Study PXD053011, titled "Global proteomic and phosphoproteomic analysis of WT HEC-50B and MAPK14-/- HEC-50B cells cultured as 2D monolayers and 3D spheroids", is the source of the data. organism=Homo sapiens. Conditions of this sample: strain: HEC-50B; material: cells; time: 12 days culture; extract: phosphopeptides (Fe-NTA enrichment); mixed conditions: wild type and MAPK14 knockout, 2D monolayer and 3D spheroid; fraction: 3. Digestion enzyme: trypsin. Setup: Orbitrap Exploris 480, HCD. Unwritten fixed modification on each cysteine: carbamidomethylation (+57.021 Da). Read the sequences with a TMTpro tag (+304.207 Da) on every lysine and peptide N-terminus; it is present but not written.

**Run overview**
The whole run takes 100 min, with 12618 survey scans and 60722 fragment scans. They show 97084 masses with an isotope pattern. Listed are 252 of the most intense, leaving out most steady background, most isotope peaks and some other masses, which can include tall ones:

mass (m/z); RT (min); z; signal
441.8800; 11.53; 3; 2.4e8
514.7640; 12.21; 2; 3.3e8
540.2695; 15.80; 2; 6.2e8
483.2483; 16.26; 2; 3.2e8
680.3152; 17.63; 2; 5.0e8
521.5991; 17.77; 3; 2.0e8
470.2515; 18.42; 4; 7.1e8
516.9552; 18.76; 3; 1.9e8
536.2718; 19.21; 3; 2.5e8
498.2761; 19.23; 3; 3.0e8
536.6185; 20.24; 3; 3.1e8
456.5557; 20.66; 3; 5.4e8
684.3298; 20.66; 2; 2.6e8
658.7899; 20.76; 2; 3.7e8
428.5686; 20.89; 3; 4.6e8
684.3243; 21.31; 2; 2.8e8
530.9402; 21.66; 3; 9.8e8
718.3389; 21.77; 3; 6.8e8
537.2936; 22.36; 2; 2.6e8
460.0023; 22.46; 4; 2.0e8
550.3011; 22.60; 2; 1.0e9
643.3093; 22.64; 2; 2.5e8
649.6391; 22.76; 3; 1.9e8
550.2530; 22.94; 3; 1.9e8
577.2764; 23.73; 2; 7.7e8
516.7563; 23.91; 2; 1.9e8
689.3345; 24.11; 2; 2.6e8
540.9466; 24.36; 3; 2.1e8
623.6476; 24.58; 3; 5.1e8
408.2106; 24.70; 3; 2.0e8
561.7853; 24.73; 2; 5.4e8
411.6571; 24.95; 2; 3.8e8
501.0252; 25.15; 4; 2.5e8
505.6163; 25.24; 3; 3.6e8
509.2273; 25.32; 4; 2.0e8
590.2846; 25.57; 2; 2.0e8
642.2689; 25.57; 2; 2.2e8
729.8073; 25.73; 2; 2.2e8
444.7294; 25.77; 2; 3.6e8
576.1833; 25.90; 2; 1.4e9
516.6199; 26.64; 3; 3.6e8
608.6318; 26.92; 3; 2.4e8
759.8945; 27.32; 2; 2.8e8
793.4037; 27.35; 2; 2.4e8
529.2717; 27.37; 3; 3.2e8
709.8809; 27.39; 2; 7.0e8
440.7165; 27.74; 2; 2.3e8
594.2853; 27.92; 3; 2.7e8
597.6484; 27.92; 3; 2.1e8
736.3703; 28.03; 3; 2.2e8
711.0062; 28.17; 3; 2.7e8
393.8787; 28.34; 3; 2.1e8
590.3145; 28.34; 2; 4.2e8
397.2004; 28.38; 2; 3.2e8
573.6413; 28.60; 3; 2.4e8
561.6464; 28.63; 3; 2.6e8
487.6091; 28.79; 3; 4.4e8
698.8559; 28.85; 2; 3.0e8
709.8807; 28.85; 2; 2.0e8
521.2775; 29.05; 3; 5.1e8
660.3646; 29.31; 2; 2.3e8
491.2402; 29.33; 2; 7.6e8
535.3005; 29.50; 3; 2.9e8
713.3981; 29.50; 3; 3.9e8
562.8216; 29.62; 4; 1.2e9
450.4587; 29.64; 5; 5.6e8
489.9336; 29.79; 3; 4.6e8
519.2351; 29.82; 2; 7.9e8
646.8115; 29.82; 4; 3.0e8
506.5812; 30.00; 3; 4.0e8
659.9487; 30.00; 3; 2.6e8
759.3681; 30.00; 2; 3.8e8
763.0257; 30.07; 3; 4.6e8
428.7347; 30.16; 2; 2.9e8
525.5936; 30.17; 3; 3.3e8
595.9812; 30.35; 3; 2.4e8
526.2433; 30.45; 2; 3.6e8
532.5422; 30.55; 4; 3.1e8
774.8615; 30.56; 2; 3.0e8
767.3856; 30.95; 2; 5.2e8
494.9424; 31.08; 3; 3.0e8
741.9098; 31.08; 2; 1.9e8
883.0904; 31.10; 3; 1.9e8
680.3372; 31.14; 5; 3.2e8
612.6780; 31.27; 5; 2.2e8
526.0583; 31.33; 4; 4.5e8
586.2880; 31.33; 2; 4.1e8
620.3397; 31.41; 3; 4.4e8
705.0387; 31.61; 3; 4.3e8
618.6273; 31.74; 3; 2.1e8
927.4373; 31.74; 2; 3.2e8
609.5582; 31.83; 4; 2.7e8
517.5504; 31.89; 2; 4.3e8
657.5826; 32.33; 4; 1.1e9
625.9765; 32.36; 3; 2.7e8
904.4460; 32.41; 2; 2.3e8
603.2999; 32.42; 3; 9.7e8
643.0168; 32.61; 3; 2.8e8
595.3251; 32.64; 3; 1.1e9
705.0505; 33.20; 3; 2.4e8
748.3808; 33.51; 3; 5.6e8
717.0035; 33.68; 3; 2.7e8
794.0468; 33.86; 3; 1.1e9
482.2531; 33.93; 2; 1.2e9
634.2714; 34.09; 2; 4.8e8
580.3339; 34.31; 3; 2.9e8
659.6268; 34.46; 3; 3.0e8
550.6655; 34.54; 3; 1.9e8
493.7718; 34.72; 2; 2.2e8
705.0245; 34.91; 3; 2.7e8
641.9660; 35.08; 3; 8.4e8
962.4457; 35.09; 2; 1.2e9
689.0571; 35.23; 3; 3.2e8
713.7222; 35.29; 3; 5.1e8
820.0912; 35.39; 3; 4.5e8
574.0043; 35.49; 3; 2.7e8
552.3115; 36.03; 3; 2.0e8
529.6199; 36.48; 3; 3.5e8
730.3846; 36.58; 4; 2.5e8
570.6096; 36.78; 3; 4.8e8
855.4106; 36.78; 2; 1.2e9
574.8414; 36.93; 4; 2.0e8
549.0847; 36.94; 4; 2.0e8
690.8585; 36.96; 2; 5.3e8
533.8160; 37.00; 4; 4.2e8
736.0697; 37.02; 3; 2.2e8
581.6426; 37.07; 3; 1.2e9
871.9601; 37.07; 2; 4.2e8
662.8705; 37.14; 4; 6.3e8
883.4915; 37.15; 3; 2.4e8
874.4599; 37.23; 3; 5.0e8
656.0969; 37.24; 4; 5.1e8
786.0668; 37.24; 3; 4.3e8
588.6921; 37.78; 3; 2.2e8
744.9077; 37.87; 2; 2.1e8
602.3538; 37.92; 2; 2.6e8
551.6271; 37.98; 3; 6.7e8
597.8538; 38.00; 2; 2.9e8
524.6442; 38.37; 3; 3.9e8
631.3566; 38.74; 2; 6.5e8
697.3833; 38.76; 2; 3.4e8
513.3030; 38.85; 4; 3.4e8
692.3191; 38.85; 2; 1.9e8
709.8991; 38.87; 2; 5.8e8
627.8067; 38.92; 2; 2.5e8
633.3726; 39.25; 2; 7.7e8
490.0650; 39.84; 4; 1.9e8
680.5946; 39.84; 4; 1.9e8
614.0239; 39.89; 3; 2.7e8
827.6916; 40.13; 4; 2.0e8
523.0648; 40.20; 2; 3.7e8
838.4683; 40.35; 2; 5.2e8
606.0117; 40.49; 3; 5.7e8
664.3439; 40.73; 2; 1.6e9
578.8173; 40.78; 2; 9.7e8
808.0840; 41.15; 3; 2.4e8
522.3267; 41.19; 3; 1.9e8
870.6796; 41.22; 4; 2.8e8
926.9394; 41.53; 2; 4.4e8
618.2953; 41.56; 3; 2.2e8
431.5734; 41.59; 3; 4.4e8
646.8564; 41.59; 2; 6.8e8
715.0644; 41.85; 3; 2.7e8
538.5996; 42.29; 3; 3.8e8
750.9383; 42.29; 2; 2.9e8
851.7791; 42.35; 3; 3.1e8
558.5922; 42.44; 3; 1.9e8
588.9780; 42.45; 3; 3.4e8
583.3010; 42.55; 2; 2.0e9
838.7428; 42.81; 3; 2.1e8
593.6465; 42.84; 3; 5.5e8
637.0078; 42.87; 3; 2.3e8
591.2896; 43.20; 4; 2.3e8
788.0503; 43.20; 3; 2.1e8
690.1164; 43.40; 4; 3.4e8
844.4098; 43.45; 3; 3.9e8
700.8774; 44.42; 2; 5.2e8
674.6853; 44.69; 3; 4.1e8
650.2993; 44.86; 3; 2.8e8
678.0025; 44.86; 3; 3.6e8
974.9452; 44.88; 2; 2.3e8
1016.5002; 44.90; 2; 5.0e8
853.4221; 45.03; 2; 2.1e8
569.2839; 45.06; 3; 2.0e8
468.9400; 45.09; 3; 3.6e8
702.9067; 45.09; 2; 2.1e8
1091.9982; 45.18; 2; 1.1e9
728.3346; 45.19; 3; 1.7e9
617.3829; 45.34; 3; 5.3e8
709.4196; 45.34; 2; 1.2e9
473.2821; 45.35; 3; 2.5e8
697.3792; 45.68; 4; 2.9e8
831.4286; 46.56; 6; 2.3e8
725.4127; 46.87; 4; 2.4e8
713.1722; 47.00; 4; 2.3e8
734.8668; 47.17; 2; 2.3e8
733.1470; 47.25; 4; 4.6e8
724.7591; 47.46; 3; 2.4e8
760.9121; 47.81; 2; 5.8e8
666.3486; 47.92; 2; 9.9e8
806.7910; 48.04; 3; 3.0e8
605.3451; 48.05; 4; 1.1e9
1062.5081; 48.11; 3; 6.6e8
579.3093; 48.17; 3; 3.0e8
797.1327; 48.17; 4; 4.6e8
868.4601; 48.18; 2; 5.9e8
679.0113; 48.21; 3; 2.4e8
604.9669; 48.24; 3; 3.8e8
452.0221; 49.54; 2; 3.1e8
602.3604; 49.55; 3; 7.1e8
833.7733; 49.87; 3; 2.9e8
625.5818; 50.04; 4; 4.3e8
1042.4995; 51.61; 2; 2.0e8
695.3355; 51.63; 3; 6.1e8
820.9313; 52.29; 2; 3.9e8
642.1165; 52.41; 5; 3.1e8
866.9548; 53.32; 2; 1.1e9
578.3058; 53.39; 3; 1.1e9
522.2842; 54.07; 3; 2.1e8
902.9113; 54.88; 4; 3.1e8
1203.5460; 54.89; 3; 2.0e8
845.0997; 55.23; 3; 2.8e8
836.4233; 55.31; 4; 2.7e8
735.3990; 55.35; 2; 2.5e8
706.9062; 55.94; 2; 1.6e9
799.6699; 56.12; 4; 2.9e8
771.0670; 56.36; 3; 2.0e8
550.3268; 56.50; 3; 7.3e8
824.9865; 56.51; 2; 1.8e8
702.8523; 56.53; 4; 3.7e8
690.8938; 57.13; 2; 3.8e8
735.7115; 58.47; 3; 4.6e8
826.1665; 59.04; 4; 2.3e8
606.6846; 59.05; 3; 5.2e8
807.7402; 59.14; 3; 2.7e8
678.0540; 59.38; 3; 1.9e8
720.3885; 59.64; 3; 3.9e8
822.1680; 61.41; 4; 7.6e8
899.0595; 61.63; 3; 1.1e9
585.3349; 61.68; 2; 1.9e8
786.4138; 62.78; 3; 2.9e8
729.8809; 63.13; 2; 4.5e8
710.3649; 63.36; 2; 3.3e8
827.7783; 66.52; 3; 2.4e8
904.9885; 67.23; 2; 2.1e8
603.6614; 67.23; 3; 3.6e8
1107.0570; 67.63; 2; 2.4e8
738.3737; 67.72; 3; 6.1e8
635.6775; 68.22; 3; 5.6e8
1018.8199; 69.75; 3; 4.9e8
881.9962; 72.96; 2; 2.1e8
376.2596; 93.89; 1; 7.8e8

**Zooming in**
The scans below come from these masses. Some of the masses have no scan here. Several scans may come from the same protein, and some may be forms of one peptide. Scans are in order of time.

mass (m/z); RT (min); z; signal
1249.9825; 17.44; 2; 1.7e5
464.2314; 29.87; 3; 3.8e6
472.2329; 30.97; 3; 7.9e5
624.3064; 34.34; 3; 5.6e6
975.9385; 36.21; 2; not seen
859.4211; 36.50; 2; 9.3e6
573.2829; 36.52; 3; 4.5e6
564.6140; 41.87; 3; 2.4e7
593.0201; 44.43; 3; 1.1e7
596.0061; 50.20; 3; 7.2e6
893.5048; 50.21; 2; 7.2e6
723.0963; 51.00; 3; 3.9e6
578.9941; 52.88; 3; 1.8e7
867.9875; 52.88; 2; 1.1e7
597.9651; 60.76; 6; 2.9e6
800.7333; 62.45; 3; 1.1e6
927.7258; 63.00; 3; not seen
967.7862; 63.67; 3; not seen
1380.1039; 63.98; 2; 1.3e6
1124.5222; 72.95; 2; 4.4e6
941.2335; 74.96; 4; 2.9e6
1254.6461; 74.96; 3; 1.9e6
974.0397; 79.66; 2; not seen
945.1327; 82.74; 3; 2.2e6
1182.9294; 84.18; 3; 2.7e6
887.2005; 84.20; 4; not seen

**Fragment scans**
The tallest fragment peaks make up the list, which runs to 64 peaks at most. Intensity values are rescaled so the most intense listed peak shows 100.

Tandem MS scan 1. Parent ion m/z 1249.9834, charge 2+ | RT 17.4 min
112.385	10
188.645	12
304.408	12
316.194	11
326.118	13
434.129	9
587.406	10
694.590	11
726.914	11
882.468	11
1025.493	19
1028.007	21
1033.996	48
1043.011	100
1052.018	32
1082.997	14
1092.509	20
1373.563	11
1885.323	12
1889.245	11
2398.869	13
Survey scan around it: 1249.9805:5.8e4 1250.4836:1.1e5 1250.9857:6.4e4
Best candidate: unidentified

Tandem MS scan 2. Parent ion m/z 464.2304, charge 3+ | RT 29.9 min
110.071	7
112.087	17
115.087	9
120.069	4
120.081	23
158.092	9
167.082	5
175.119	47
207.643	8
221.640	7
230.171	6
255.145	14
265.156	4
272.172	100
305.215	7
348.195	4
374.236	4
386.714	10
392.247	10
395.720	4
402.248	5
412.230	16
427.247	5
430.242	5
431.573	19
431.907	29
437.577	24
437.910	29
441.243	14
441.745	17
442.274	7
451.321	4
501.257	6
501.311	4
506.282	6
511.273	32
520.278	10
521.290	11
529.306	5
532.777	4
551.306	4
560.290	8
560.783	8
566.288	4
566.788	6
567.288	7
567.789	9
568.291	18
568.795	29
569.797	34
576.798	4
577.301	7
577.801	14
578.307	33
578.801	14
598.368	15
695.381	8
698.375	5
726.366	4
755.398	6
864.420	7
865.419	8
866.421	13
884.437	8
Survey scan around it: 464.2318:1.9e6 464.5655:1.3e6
Best candidate: SEGFRAS[Phospho]PR - 0.99
Matched peaks: {"272.172": "y2+", "175.119": "y1+", "578.307": "b3+", "511.273": "b7-H3PO4++", "431.907": "prec-H3PO4+++ M+1", "120.081": "imm. F", "431.573": "prec-H3PO4+++", "112.087": "imm. R-NH3", "412.230": "y4-H3PO4+", "255.145": "y2-NH3+", "441.243": "b5++", "521.290": "b2+", "386.714": "y7-H3PO4++", "392.247": "b1+", "158.092": "y1-NH3+", "305.215": "cleaved tag"}

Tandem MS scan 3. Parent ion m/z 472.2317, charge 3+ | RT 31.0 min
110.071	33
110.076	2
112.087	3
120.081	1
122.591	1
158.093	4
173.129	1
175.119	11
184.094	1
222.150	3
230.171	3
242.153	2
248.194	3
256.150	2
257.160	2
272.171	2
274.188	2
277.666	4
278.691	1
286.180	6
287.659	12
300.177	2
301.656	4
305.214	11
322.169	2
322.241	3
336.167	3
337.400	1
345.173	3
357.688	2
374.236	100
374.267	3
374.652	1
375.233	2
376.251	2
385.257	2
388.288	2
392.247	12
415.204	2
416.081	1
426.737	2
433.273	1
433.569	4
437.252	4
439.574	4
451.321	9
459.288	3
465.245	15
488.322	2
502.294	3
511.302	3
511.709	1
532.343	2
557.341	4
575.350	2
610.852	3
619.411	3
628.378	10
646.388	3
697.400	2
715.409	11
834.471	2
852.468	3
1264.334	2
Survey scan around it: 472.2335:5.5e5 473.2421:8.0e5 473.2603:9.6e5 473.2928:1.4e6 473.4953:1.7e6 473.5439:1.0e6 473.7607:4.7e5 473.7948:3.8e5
Best candidate: CHS[Phospho]ASLTVR - 0.85 or CHSAS[Phospho]LTVR - 0.10
The fragments leave the site open.
Matched peaks for the first candidate: {"110.071": "imm. H", "465.245": "b1+", "305.214": "cleaved tag", "175.119": "y1+", "715.409": "y7-H3PO4+", "628.378": "y6-H2O+", "557.341": "y5-H2O+", "439.574": "prec-H3PO4+++", "301.656": "b2++", "158.093": "y1-NH3+", "437.252": "a1+", "112.087": "imm. R-NH3", "646.388": "y6+", "336.167": "b3-H3PO4++", "852.468": "y8-H3PO4+", "575.350": "y5+", "426.737": "y8-H3PO4++", "274.188": "y2+", "415.204": "b5-H3PO4++", "488.322": "y4+", "257.160": "y2-NH3+", "375.233": "y3+"}

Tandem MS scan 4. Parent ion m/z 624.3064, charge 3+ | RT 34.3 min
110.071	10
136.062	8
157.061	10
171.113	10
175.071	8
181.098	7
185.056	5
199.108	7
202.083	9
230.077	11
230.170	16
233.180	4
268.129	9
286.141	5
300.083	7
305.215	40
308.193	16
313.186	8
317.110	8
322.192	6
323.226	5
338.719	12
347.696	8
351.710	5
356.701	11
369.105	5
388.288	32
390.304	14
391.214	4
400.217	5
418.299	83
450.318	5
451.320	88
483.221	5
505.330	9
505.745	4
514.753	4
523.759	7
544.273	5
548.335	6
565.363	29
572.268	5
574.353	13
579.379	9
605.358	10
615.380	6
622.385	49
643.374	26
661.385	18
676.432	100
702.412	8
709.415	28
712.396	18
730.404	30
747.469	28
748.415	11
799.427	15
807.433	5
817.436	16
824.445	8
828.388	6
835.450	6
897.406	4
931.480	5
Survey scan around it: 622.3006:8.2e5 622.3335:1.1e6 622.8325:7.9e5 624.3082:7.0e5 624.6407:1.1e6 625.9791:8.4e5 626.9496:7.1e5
Best candidate: LSS[Phospho]SSSNDSGNK - 0.60 or LSSS[Phospho]SSNDSGNK - 0.20 or LSSSS[Phospho]SNDSGNK - 0.15
The fragments leave the site open.
Matched peaks for the first candidate: {"451.320": "y1+", "418.299": "b1+", "622.385": "y3+", "305.215": "cleaved tag", "565.363": "y2+", "709.415": "y4+", "661.385": "b4-H3PO4+", "390.304": "a1+", "574.353": "b3-H3PO4+", "748.415": "b5-H3PO4+", "605.358": "y3-NH3+", "505.330": "b2+", "824.445": "y5+", "317.110": "internal SND", "835.450": "b6-H3PO4+", "548.335": "y2-NH3+", "828.388": "b5-H2O+"}

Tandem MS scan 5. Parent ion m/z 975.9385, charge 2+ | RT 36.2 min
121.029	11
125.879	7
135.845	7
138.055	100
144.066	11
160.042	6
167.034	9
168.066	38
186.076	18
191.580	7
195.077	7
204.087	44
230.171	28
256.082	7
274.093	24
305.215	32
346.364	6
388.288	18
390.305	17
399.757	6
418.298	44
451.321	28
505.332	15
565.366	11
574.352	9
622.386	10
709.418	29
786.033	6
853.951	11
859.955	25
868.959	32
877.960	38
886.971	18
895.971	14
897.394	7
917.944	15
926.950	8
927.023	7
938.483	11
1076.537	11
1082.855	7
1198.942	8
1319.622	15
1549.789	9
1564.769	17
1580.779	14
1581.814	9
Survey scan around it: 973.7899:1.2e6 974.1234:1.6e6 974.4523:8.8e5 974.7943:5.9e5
Best candidate: LSS[Phospho]SSS[Phospho]NDSGNK - 0.25 or LSS[Phospho]S[Phospho]SSNDSGNK - 0.25 or LSS[Phospho]SS[Phospho]SNDSGNK - 0.20 or LSSS[Phospho]SS[Phospho]NDSGNK - 0.10
The fragments leave the site open.
Matched peaks for the first candidate: {"418.298": "b1+", "305.215": "cleaved tag", "709.418": "y4+", "451.321": "y1+", "390.305": "a1+", "505.332": "b2+", "565.366": "y2+", "938.483": "y6+", "622.386": "y3+", "574.352": "b3-H3PO4+", "926.950": "prec-H3PO4++"}

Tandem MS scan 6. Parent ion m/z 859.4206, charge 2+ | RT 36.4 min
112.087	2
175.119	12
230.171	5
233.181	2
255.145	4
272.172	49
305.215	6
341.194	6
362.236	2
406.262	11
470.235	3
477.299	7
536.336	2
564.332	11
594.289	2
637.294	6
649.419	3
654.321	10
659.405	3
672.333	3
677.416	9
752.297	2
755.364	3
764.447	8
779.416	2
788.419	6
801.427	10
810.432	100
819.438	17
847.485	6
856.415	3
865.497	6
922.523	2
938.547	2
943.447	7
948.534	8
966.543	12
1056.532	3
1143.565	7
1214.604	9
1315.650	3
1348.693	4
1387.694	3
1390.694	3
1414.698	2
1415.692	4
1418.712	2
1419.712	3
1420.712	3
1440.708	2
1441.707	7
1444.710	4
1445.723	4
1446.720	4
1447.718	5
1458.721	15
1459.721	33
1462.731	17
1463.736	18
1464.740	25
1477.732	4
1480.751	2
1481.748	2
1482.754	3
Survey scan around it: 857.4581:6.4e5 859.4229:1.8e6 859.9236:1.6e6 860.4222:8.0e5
Best candidate: TASLSTTPSES[Phospho]PR - 0.99
Matched peaks: {"810.432": "prec-H3PO4++", "272.172": "y2+", "966.543": "b7+", "175.119": "y1+", "564.332": "b3+", "406.262": "b1+", "654.321": "y6-H3PO4+", "677.416": "b4+", "1214.604": "y12-H3PO4+", "764.447": "b5+", "948.534": "b7-H2O+", "477.299": "b2+", "943.447": "y9-H3PO4+", "1143.565": "y11-H3PO4+", "847.485": "b6-H2O+", "341.194": "y3-H3PO4+", "865.497": "b6+", "305.215": "cleaved tag", "1348.693": "b11-H3PO4+", "255.145": "y2-NH3+", "856.415": "y8-H3PO4+", "1056.532": "y10-H3PO4+", "649.419": "a4+", "755.364": "y7-H3PO4+", "470.235": "y4-H3PO4+", "659.405": "b4-H2O+", "752.297": "y6+", "112.087": "imm. R-NH3", "536.336": "a3+", "938.547": "a7+"}

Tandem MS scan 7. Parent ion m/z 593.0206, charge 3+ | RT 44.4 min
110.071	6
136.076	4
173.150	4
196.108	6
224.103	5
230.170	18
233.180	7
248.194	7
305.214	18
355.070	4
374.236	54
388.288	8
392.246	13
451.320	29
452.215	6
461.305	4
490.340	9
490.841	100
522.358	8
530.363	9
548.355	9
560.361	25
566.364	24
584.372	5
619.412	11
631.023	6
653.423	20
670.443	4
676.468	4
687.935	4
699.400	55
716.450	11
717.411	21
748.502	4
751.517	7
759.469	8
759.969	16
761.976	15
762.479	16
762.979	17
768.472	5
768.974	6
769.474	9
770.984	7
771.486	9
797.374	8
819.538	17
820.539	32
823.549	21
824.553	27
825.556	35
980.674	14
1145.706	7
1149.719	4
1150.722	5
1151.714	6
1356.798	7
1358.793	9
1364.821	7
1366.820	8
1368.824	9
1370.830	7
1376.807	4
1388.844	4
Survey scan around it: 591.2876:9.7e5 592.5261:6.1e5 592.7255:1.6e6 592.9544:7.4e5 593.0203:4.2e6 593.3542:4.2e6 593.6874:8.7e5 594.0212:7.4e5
Best candidate: S[Phospho]PLDPKK - 0.98
Matched peaks: {"490.841": "y3++", "699.400": "b4-H3PO4+", "451.320": "y1+", "560.361": "prec-H3PO4+++", "653.423": "y6++", "305.214": "cleaved tag", "980.674": "y3+", "548.355": "y4++", "797.374": "b4+", "584.372": "b3-H3PO4+"}

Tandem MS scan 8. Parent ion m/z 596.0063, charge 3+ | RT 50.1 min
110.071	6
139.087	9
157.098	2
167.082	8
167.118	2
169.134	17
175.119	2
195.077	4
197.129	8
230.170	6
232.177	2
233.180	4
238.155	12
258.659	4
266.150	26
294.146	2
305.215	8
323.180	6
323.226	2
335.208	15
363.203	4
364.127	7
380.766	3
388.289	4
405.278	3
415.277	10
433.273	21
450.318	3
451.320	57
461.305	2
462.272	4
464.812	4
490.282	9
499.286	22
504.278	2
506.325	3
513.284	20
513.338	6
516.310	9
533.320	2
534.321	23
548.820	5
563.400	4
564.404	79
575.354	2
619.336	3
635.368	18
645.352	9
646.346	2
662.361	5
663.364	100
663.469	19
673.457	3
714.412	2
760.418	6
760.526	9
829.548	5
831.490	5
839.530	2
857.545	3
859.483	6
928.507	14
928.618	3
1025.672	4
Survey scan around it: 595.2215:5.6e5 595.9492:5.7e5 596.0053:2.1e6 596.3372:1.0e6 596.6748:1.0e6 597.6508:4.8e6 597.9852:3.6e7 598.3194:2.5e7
Best candidate: QTEPVS[Phospho]PVLK - 0.99
Matched peaks: {"663.364": "b3+", "564.404": "y2+", "451.320": "y1+", "534.321": "b2+", "433.273": "b1+", "663.469": "y3+", "635.368": "a3+", "169.134": "internal PV-CO", "928.507": "b6-H3PO4+", "415.277": "y5-H3PO4++", "645.352": "b3-H2O+", "516.310": "b2-H2O+", "760.526": "y4+", "305.215": "cleaved tag", "197.129": "internal PV", "364.127": "internal PVS[Phospho]", "859.483": "b5+", "760.418": "b4+", "513.338": "y7-H3PO4++", "829.548": "y5-H3PO4+", "831.490": "a5+", "1025.672": "y7-H3PO4+", "464.812": "y6-H3PO4++", "380.766": "y4++", "405.278": "a1+", "928.618": "y6-H3PO4+", "506.325": "a2+"}

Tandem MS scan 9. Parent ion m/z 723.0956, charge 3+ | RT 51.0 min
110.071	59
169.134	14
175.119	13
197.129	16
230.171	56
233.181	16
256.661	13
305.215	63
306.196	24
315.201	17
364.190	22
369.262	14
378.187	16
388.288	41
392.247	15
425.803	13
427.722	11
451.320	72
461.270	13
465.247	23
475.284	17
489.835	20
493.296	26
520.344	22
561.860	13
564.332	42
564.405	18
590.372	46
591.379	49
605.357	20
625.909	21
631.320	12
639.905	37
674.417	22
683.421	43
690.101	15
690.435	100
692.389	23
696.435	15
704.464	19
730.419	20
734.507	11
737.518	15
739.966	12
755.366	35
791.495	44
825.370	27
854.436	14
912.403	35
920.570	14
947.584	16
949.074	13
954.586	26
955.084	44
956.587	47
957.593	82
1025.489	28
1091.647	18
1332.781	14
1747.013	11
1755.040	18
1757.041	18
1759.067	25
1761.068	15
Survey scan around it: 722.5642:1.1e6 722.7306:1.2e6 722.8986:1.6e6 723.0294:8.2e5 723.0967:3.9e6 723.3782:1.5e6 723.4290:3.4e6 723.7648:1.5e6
Best candidate: KLQGSGVSLAS[Phospho]K - 0.99
Matched peaks: {"690.435": "prec-H3PO4+++", "451.320": "y1+", "305.215": "cleaved tag", "591.379": "y3-H3PO4+", "590.372": "b6++", "791.495": "y5-H3PO4+", "683.421": "b8++", "639.905": "b7++", "674.417": "b8-H2O++", "520.344": "y2-H3PO4+", "489.835": "b3++", "704.464": "y4-H3PO4+", "1091.647": "y9-H3PO4+", "947.584": "y7-H3PO4+", "737.518": "b1+", "1332.781": "y11-H3PO4+", "369.262": "b1++", "425.803": "b2++", "561.860": "b5++", "739.966": "b9++"}

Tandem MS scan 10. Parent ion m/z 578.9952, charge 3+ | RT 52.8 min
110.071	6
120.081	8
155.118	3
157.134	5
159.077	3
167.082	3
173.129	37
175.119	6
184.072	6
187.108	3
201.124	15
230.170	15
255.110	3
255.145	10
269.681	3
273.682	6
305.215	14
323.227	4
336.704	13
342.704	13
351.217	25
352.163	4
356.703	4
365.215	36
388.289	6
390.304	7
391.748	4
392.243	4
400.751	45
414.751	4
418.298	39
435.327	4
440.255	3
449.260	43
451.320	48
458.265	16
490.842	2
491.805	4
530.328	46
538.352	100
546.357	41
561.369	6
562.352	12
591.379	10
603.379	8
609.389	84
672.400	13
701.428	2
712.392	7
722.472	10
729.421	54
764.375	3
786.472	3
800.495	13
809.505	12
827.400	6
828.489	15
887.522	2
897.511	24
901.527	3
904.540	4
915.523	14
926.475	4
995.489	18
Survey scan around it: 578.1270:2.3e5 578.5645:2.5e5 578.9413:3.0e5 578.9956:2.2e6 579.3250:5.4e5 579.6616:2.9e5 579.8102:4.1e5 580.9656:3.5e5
Best candidate: LQGS[Phospho]GVSLASK - 0.99
Matched peaks: {"538.352": "y2+", "609.389": "y3+", "729.421": "b5-H3PO4+", "451.320": "y1+", "546.357": "b2+", "418.298": "b1+", "173.129": "internal SL-CO", "995.489": "b7-H2O+", "201.124": "internal SL", "828.489": "b6-H3PO4+", "915.523": "b7-H3PO4+", "305.215": "cleaved tag", "672.400": "b4-H3PO4+", "809.505": "y5+", "722.472": "y4+", "591.379": "y3-H2O+", "603.379": "b3+", "390.304": "a1+", "827.400": "b5+", "926.475": "b6+", "269.681": "y2++", "187.108": "internal VS", "159.077": "internal AS"}

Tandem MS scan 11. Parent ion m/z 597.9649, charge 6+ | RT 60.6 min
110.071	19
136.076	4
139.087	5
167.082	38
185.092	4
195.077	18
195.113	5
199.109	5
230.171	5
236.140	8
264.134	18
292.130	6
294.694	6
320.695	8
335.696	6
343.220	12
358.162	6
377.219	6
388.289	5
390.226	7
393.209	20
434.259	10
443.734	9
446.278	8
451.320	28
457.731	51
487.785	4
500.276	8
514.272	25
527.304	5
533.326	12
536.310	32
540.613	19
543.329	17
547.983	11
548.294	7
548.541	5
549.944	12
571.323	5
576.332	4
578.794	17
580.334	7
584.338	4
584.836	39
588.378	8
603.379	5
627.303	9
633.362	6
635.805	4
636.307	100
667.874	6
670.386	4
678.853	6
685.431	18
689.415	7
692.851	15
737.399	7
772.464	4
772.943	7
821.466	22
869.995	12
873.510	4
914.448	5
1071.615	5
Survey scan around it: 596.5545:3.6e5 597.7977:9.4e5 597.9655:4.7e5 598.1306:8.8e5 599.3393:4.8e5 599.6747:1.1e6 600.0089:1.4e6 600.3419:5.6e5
Best candidate: EVHDELEDLPS[Phospho]PPPPLS[Phospho]PPPTTSPHK selected as M+1 - 0.99
Matched peaks: {"636.307": "b8++", "457.731": "b5++", "584.836": "y8++", "167.082": "internal SP-H2O", "536.310": "y7++", "451.320": "y1+", "514.272": "b6++", "821.466": "y13-H3PO4++", "393.209": "b4++", "110.071": "imm. H", "685.431": "y3+", "578.794": "b7++", "692.851": "b9++", "533.326": "b2+", "343.220": "y3++", "869.995": "y14-H3PO4++", "434.259": "b1+", "627.303": "b8-H2O++", "588.378": "y2+", "390.226": "y8+++", "772.943": "y12-H3PO4++", "548.294": "y12+++", "633.362": "y9++", "294.694": "y2++", "335.696": "b3++", "358.162": "internal DEL", "667.874": "y10-H3PO4++", "1071.615": "y7+", "195.113": "internal PP", "914.448": "b5+", "527.304": "y7-H2O++", "199.109": "internal PT", "772.464": "y4+", "873.510": "y5+", "487.785": "y6++", "670.386": "b3+", "185.092": "internal SP"}

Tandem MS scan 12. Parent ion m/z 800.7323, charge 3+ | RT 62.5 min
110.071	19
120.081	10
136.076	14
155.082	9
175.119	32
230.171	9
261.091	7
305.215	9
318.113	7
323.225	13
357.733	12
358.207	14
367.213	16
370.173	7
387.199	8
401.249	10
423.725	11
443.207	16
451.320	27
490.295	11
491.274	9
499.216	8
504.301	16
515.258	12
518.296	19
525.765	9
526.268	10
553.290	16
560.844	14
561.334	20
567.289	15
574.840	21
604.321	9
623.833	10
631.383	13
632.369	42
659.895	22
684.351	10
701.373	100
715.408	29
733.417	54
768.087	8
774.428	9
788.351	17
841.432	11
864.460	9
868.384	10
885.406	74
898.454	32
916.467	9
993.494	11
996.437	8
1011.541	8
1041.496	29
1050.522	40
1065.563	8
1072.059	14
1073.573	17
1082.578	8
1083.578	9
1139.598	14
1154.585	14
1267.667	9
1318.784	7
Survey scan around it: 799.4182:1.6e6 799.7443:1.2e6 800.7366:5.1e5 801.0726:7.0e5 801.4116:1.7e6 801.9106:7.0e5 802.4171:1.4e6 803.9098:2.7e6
Best candidate: GQAATMEGIGAIGGT[Phospho]PPAFNR - 0.99
Matched peaks: {"701.373": "y6+", "733.417": "b5+", "632.369": "b4+", "1050.522": "b8+", "898.454": "y9-H3PO4+", "175.119": "y1+", "715.408": "b5-H2O+", "561.334": "b3+", "1139.598": "y12-H3PO4+", "841.432": "y8-H3PO4+", "490.295": "b2+", "993.494": "b7+", "120.081": "imm. F", "684.351": "y6-NH3+", "1083.578": "y11-H3PO4+ M+1", "305.215": "cleaved tag", "604.321": "y5+", "864.460": "b6+", "1011.541": "y10-H3PO4+", "1082.578": "y11-H3PO4+", "996.437": "y9+", "318.113": "internal MEG", "261.091": "internal ME"}

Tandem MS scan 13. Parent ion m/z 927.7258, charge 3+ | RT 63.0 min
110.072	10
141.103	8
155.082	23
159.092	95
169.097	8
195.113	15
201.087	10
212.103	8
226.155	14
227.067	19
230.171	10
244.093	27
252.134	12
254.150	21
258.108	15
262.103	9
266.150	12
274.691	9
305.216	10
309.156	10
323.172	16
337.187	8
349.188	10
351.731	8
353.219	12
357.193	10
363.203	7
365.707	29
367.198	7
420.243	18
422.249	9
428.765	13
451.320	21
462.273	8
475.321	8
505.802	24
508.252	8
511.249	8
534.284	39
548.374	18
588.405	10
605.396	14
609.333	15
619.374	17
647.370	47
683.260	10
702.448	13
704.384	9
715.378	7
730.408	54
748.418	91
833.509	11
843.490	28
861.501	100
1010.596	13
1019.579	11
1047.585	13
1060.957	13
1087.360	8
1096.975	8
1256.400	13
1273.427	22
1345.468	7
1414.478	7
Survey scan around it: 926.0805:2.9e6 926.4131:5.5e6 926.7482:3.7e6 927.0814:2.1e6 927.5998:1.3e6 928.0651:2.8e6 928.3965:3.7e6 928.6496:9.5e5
Best candidate: DNLTLWTSDSAGEECDAAEGAEN + a sodium ion in place of a proton (+21.982 Da) (site open) - 0.40
Matched peaks: {"861.501": "b5+", "159.092": "imm. W", "748.418": "b4+", "730.408": "b4-H2O+", "647.370": "b3+", "534.284": "b2+", "843.490": "b5-H2O+", "244.093": "y2-H2O+", "1273.427": "y12+", "420.243": "b1+", "619.374": "a3+", "258.108": "internal AGE", "1256.400": "y12-NH3+", "1047.585": "b6+", "1019.579": "a6+", "833.509": "a5+", "305.216": "cleaved tag", "201.087": "internal AE", "683.260": "y7+", "262.103": "y2+", "1087.360": "y10+", "1414.478": "y14-NH3+"}

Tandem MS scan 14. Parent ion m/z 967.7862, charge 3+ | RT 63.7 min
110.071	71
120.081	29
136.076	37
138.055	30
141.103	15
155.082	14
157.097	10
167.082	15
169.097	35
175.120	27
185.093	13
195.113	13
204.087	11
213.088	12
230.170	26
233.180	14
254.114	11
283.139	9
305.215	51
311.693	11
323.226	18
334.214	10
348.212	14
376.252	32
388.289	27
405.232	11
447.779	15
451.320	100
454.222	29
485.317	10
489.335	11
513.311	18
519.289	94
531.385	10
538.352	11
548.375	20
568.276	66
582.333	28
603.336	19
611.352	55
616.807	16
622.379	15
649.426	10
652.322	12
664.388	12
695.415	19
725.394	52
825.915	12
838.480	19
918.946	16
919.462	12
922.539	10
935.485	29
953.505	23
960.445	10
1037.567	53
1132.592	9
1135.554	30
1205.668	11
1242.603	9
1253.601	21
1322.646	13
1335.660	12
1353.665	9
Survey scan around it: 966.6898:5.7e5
Best candidate: AHS[Phospho]LGGLDPAFTS[Phospho]TEDLNCK - 0.50 or AHS[Phospho]LGGLDPAFTST[Phospho]EDLNCK - 0.25 or AHS[Phospho]LGGLDPAFT[Phospho]STEDLNCK - 0.20
The fragments leave the site open.
Matched peaks for the first candidate: {"451.320": "y1+", "519.289": "b8-H3PO4++", "110.071": "imm. H", "568.276": "b8++", "611.352": "y2+", "1037.567": "b8-H3PO4+", "725.394": "y3+", "305.215": "cleaved tag", "169.097": "internal PA", "376.252": "b1+", "1135.554": "b8+", "454.222": "b6++", "120.081": "imm. F", "582.333": "b3-H3PO4+", "953.505": "y5+", "603.336": "b10-H3PO4++", "838.480": "y4+", "695.415": "b4-H3PO4+", "513.311": "b2+", "616.807": "b9++", "141.103": "internal PA-CO", "348.212": "b4-H3PO4++", "185.093": "internal DP-CO", "213.088": "internal DP", "652.322": "b10++", "405.232": "b6-H3PO4++", "1205.668": "b10-H3PO4+", "922.539": "b7-H3PO4+", "485.317": "a2+", "1353.665": "y9-H3PO4+"}

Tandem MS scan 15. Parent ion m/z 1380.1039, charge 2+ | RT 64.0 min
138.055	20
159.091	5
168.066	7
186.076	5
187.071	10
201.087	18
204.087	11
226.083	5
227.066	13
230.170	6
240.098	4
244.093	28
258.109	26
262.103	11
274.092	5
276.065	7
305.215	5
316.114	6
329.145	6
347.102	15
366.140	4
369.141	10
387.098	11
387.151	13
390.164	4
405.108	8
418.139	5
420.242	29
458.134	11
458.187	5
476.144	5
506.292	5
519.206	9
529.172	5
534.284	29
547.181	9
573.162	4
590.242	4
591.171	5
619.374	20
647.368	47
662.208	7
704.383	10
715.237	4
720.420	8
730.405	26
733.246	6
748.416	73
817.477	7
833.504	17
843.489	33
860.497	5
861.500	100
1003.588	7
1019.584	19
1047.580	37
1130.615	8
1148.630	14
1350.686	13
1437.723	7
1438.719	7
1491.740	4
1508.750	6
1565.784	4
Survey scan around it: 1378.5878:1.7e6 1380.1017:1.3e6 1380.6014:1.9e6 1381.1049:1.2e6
Best candidate: DNLTLWTSDSAGEECDAAEGAEN - 0.99
Matched peaks: {"861.500": "b5+", "748.416": "b4+", "647.368": "b3+", "1047.580": "b6+", "843.489": "b5-H2O+", "534.284": "b2+", "420.242": "b1+", "244.093": "y2-H2O+", "730.405": "b4-H2O+", "258.109": "internal AGE", "619.374": "a3+", "1019.584": "a6+", "201.087": "internal AE", "833.504": "a5+", "347.102": "internal CDA", "1148.630": "b7+", "1350.686": "b9+", "387.151": "internal AGEE", "387.098": "internal ECD-H2O", "262.103": "y2+", "187.071": "internal GE", "519.206": "y5+", "405.108": "internal ECD", "720.420": "a4+", "1130.615": "b7-H2O+", "276.065": "internal CD", "1438.719": "b10+ M+1", "1437.723": "b10+", "1508.750": "b11+", "316.114": "y3-NH3+", "329.145": "internal AAEG", "476.144": "internal GEEC", "159.091": "imm. W", "418.139": "internal CDAA", "506.292": "a2+", "305.215": "cleaved tag", "1491.740": "b11-NH3+", "390.164": "y4+", "590.242": "y6+", "1565.784": "b12+", "240.098": "internal AGE-H2O"}

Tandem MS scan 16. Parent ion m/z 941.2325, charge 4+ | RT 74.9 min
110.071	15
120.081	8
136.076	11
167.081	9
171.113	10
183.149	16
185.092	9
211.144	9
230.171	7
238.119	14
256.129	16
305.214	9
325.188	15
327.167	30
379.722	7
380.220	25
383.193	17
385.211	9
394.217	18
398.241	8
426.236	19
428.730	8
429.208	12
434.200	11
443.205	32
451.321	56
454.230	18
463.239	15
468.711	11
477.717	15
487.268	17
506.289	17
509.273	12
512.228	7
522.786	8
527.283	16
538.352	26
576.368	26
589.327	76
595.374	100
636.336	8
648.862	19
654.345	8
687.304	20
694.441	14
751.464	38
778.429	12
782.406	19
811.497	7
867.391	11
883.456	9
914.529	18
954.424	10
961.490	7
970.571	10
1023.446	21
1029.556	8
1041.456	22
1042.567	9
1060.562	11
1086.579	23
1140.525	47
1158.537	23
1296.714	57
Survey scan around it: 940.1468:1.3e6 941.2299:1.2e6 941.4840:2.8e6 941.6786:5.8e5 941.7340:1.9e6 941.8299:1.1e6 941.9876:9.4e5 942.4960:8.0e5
Best candidate: SNT[Phospho]PTSSVPSAAVTPLNESLQPLGDYGVGSK - 0.90
Matched peaks: {"595.374": "y3+", "589.327": "b3-H3PO4+", "1296.714": "y10+", "451.321": "y1+", "1140.525": "b8-H2O+", "751.464": "y5+", "327.167": "internal PSAA", "538.352": "y2+", "1086.579": "y8+", "1158.537": "b8+", "1041.456": "b7-H2O+", "687.304": "b3+", "648.862": "y10++", "426.236": "internal TPLN", "914.529": "y6+", "454.230": "internal PLNE", "383.193": "internal PLGD", "506.289": "b2+", "183.149": "internal PL-CO", "256.129": "internal PSA", "527.283": "internal PSAAVT", "325.188": "internal PLN", "694.441": "y4+", "238.119": "internal PSA-H2O", "867.391": "b5-H2O+", "136.076": "imm. Y", "1060.562": "b8-H3PO4+", "954.424": "b6-H2O+", "171.113": "internal AV", "185.092": "internal PS", "305.214": "cleaved tag", "167.081": "internal PS-H2O", "211.144": "internal PL", "1029.556": "y7+", "654.345": "internal PLNESL", "961.490": "b7-H3PO4+"}

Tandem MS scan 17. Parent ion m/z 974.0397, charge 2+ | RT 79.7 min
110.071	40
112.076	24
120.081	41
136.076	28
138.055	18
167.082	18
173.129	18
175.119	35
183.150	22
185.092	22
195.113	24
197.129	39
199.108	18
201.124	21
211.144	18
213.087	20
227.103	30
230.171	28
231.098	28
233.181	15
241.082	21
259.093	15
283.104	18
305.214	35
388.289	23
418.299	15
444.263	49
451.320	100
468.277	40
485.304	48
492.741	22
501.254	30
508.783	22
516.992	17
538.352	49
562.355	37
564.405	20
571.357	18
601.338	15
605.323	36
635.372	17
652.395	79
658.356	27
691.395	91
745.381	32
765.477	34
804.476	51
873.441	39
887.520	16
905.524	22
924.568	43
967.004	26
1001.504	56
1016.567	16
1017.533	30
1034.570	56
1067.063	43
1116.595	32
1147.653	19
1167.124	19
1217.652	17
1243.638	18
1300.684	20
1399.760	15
Best candidate: no confident match

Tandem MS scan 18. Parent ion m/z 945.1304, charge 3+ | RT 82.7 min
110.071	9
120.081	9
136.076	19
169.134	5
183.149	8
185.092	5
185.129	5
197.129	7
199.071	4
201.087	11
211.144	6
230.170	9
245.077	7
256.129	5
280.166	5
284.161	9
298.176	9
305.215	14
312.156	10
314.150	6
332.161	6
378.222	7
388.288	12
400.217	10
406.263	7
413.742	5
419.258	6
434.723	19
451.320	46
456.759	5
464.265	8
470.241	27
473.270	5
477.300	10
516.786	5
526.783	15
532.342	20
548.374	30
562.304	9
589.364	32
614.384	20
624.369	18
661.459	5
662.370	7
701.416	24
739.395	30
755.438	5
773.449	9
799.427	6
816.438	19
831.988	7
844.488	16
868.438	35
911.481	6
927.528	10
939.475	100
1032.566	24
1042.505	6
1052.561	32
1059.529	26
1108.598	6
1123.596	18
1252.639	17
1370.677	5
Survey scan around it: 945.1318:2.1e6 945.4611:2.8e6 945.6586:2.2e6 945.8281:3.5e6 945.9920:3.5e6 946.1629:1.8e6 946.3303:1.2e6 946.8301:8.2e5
Best candidate: TAFDEAIAELDT[Phospho]LNEDSYK - 0.99
Matched peaks: {"939.475": "b6+", "451.320": "y1+", "868.438": "b5+", "1052.561": "b7+", "739.395": "b4+", "1059.529": "y6+", "701.416": "y3+", "614.384": "y2+", "136.076": "imm. Y", "816.438": "y4+", "1123.596": "b8+", "624.369": "b3+", "1252.639": "b9+", "305.215": "cleaved tag", "201.087": "internal EA", "477.300": "b2+", "120.081": "imm. F", "406.263": "b1+", "245.077": "internal DE", "1042.505": "y6-NH3+", "911.481": "a6+", "185.129": "internal AI", "1370.677": "y9-H3PO4+"}

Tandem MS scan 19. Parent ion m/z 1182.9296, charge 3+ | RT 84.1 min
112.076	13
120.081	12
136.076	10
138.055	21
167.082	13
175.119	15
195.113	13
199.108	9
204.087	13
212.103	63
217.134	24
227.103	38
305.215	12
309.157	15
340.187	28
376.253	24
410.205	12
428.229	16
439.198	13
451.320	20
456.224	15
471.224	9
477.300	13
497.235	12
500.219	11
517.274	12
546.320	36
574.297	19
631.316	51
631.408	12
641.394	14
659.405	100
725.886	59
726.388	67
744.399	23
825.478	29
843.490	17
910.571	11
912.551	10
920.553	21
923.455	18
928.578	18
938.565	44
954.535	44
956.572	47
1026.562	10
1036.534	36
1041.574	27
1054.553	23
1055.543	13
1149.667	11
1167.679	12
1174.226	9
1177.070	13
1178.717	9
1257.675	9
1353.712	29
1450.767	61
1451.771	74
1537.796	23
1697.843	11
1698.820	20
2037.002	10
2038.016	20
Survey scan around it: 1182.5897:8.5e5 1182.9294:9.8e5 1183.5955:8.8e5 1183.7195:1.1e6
Best candidate: ATS[Phospho]LPSIPNPFPELCSPPSQSPILGGPSSAR selected as M+1 - 0.98
Matched peaks: {"659.405": "b4-H3PO4+", "1451.771": "y15+ M+1", "726.388": "y8-H2O+", "212.103": "internal PN", "1450.767": "y15+", "725.886": "y15++", "631.316": "y7+", "956.572": "b7-H3PO4+", "954.535": "y10+", "227.103": "internal PE", "546.320": "b3-H3PO4+", "1036.534": "b7-H2O+", "1353.712": "y14+", "340.187": "internal PEL", "1041.574": "y11+", "376.253": "b1+", "744.399": "y8+", "1537.796": "y16+", "1054.553": "b7+", "2038.016": "y20+ M+1", "574.297": "y6+", "923.455": "b6-H2O+", "843.490": "b6-H3PO4+", "456.224": "internal PNPF", "175.119": "y1+", "309.157": "internal PNP", "195.113": "internal PP", "477.300": "b2+", "497.235": "internal PPSQS", "517.274": "y5+", "120.081": "imm. F", "1167.679": "b9-H3PO4+", "305.215": "cleaved tag", "410.205": "internal PPSQ", "1697.843": "y17+", "500.219": "internal PELC", "1026.562": "a7+", "2037.002": "y20+", "471.224": "internal PFPE", "199.108": "internal PE-CO"}

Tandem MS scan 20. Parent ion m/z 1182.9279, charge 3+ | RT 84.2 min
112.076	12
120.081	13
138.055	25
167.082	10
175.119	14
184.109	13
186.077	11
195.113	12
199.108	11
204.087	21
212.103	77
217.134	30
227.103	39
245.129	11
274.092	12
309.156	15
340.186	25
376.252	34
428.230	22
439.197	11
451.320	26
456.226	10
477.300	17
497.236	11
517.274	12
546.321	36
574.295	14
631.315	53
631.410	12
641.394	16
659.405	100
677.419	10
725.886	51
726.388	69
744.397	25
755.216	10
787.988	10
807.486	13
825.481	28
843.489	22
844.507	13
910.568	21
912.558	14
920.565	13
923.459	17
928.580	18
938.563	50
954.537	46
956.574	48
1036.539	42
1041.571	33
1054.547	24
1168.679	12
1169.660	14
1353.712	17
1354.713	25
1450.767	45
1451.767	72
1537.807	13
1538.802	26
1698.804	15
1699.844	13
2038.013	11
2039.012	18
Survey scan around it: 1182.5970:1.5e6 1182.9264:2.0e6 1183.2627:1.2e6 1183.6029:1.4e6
Best candidate: ATS[Phospho]LPSIPNPFPELCSPPSQSPILGGPSSAR selected as M+1 - 0.90 or ATS[Phospho]LPSIPN[Deamidated]PFPELCSPPSQSPILGGPSSAR - 0.05
The extra dalton could be deamidation or an isotope peak.
Matched peaks for the first candidate: {"659.405": "b4-H3PO4+", "212.103": "internal PN", "1451.767": "y15+ M+1", "726.388": "y8-H2O+", "631.315": "y7+", "725.886": "y15++", "956.574": "b7-H3PO4+", "954.537": "y10+", "1450.767": "y15+", "1036.539": "b7-H2O+", "227.103": "internal PE", "546.321": "b3-H3PO4+", "376.252": "b1+", "1041.571": "y11+", "217.134": "internal PF-CO", "1538.802": "y16+ M+1", "1354.713": "y14+ M+1", "340.186": "internal PEL", "744.397": "y8+", "1054.547": "b7+", "843.489": "b6-H3PO4+", "1353.712": "y14+", "477.300": "b2+", "923.459": "b6-H2O+", "309.156": "internal PNP", "175.119": "y1+", "574.295": "y6+", "1537.807": "y16+", "184.109": "internal PN-CO", "120.081": "imm. F", "195.113": "internal PP", "517.274": "y5+", "245.129": "internal PF", "199.108": "internal PE-CO", "497.236": "internal PPSQS", "456.226": "internal PNPF"}

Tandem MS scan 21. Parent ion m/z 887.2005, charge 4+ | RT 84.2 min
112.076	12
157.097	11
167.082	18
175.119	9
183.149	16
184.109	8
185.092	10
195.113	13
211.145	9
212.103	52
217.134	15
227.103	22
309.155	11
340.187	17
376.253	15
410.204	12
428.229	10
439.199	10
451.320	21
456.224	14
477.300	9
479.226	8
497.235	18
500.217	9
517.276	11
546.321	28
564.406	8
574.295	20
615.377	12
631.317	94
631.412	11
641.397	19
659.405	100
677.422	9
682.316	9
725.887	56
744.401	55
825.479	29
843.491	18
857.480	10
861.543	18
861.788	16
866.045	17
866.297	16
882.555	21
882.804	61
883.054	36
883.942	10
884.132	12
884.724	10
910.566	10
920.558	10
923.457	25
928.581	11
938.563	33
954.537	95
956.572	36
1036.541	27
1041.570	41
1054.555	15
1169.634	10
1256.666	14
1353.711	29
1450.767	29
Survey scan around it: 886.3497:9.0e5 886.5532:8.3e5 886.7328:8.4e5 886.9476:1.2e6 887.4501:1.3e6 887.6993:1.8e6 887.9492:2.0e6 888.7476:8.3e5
Best candidate: ATS[Phospho]LPSIPNPFPELCSPPSQSPILGGPSSAR - 0.95
Matched peaks: {"659.405": "b4-H3PO4+", "954.537": "y10+", "631.317": "y7+", "725.887": "y15++", "744.401": "y8+", "212.103": "internal PN", "1041.570": "y11+", "956.572": "b7-H3PO4+", "1450.767": "y15+", "1353.711": "y14+", "546.321": "b3-H3PO4+", "1036.541": "b7-H2O+", "923.457": "b6-H2O+", "227.103": "internal PE", "574.295": "y6+", "843.491": "b6-H3PO4+", "497.235": "internal PPSQS", "167.082": "internal PS-H2O", "340.187": "internal PEL", "183.149": "internal LP-CO", "376.253": "b1+", "1054.555": "b7+", "1256.666": "y13+", "456.224": "internal PNPF", "195.113": "internal PP", "410.204": "internal PPSQ", "157.097": "internal PS-CO", "517.276": "y5+", "309.155": "internal PNP", "185.092": "internal PS", "857.480": "y9+", "1169.634": "y12+", "175.119": "y1+", "682.316": "internal PNPFPE", "211.145": "internal LP", "500.217": "internal PELC", "477.300": "b2+", "184.109": "internal PN-CO"}

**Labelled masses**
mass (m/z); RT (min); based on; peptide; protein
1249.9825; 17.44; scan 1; unknown; -
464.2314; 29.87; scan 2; SEGFRAS[Phospho]PR; DST
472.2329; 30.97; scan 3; CHS[Phospho]ASLTVR (site uncertain); NONO
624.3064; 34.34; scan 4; LSS[Phospho]SSSNDSGNK (site uncertain); AHNAK
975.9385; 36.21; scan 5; LSS[Phospho]SSS[Phospho]NDSGNK (only a guess); AHNAK, if the peptide is right
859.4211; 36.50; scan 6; TASLSTTPSES[Phospho]PR; GPHN
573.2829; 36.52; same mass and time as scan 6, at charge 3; TASLSTTPSES[Phospho]PR; GPHN
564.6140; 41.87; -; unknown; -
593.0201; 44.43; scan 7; S[Phospho]PLDPKK; ZZZ3
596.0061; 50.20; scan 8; QTEPVS[Phospho]PVLK; ZZZ3
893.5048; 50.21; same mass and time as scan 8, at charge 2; QTEPVS[Phospho]PVLK; ZZZ3
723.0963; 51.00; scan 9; KLQGSGVSLAS[Phospho]K; AHNAK
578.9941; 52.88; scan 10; LQGS[Phospho]GVSLASK; AHNAK
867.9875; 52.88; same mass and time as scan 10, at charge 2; LQGS[Phospho]GVSLASK; AHNAK
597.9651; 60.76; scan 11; EVHDELEDLPS[Phospho]PPPPLS[Phospho]PPPTTSPHK selected as M+1; GPHN
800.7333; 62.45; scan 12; GQAATMEGIGAIGGT[Phospho]PPAFNR; NONO
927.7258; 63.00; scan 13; DNLTLWTSDSAGEECDAAEGAEN and a sodium ion in place of a proton (+21.982 Da), position not fixed by the fragments (only a guess); YWHAQ, if the peptide is right
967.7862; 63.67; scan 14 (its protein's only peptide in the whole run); AHS[Phospho]LGGLDPAFTS[Phospho]TEDLNCK (site uncertain); SIPA1L3 (rests on one peptide)
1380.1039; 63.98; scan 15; DNLTLWTSDSAGEECDAAEGAEN; YWHAQ
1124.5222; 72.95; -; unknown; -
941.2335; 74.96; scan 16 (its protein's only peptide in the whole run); SNT[Phospho]PTSSVPSAAVTPLNESLQPLGDYGVGSK; MAPK8IP3 (rests on one peptide)
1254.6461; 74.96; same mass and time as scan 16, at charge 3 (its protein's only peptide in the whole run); SNT[Phospho]PTSSVPSAAVTPLNESLQPLGDYGVGSK; MAPK8IP3 (rests on one peptide)
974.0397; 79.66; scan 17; unknown; -
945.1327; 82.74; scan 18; TAFDEAIAELDT[Phospho]LNEDSYK; YWHAQ
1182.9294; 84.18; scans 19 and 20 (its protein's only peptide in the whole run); ATS[Phospho]LPSIPNPFPELCSPPSQSPILGGPSSAR selected as M+1; GRB7 (rests on one peptide)
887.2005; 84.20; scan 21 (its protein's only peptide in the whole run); ATS[Phospho]LPSIPNPFPELCSPPSQSPILGGPSSAR; GRB7 (rests on one peptide)

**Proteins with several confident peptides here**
- Scans 3 and 12: 2 peptides of Non-POU domain-containing octamer-binding protein (NONO, Q15233). These scans cover residues 145-153 and 436-456 of its 471 residues.
- Scans 4, 9 and 10: 3 peptides of Neuroblast differentiation-associated protein AHNAK (AHNAK, Q09666). These scans cover residues 5847-5858 and 5862-5873 of its 5890 residues. Scan 5 may belong here too.
- Scans 6 and 11: 2 peptides of Gephyrin (GPHN, Q9NQX3). These scans cover residues 178-203 and 260-272 of its 736 residues.
- Scans 7 and 8: 2 peptides of ZZ-type zinc finger-containing protein 3 (ZZZ3, Q8IYH5). These scans cover residues 108-117 and 606-612 of its 903 residues.
- Scans 15 and 18: 2 peptides of 14-3-3 protein theta (YWHAQ, P27348). These scans cover residues 194-212 and 223-245 of its 245 residues. Scan 13 may belong here too.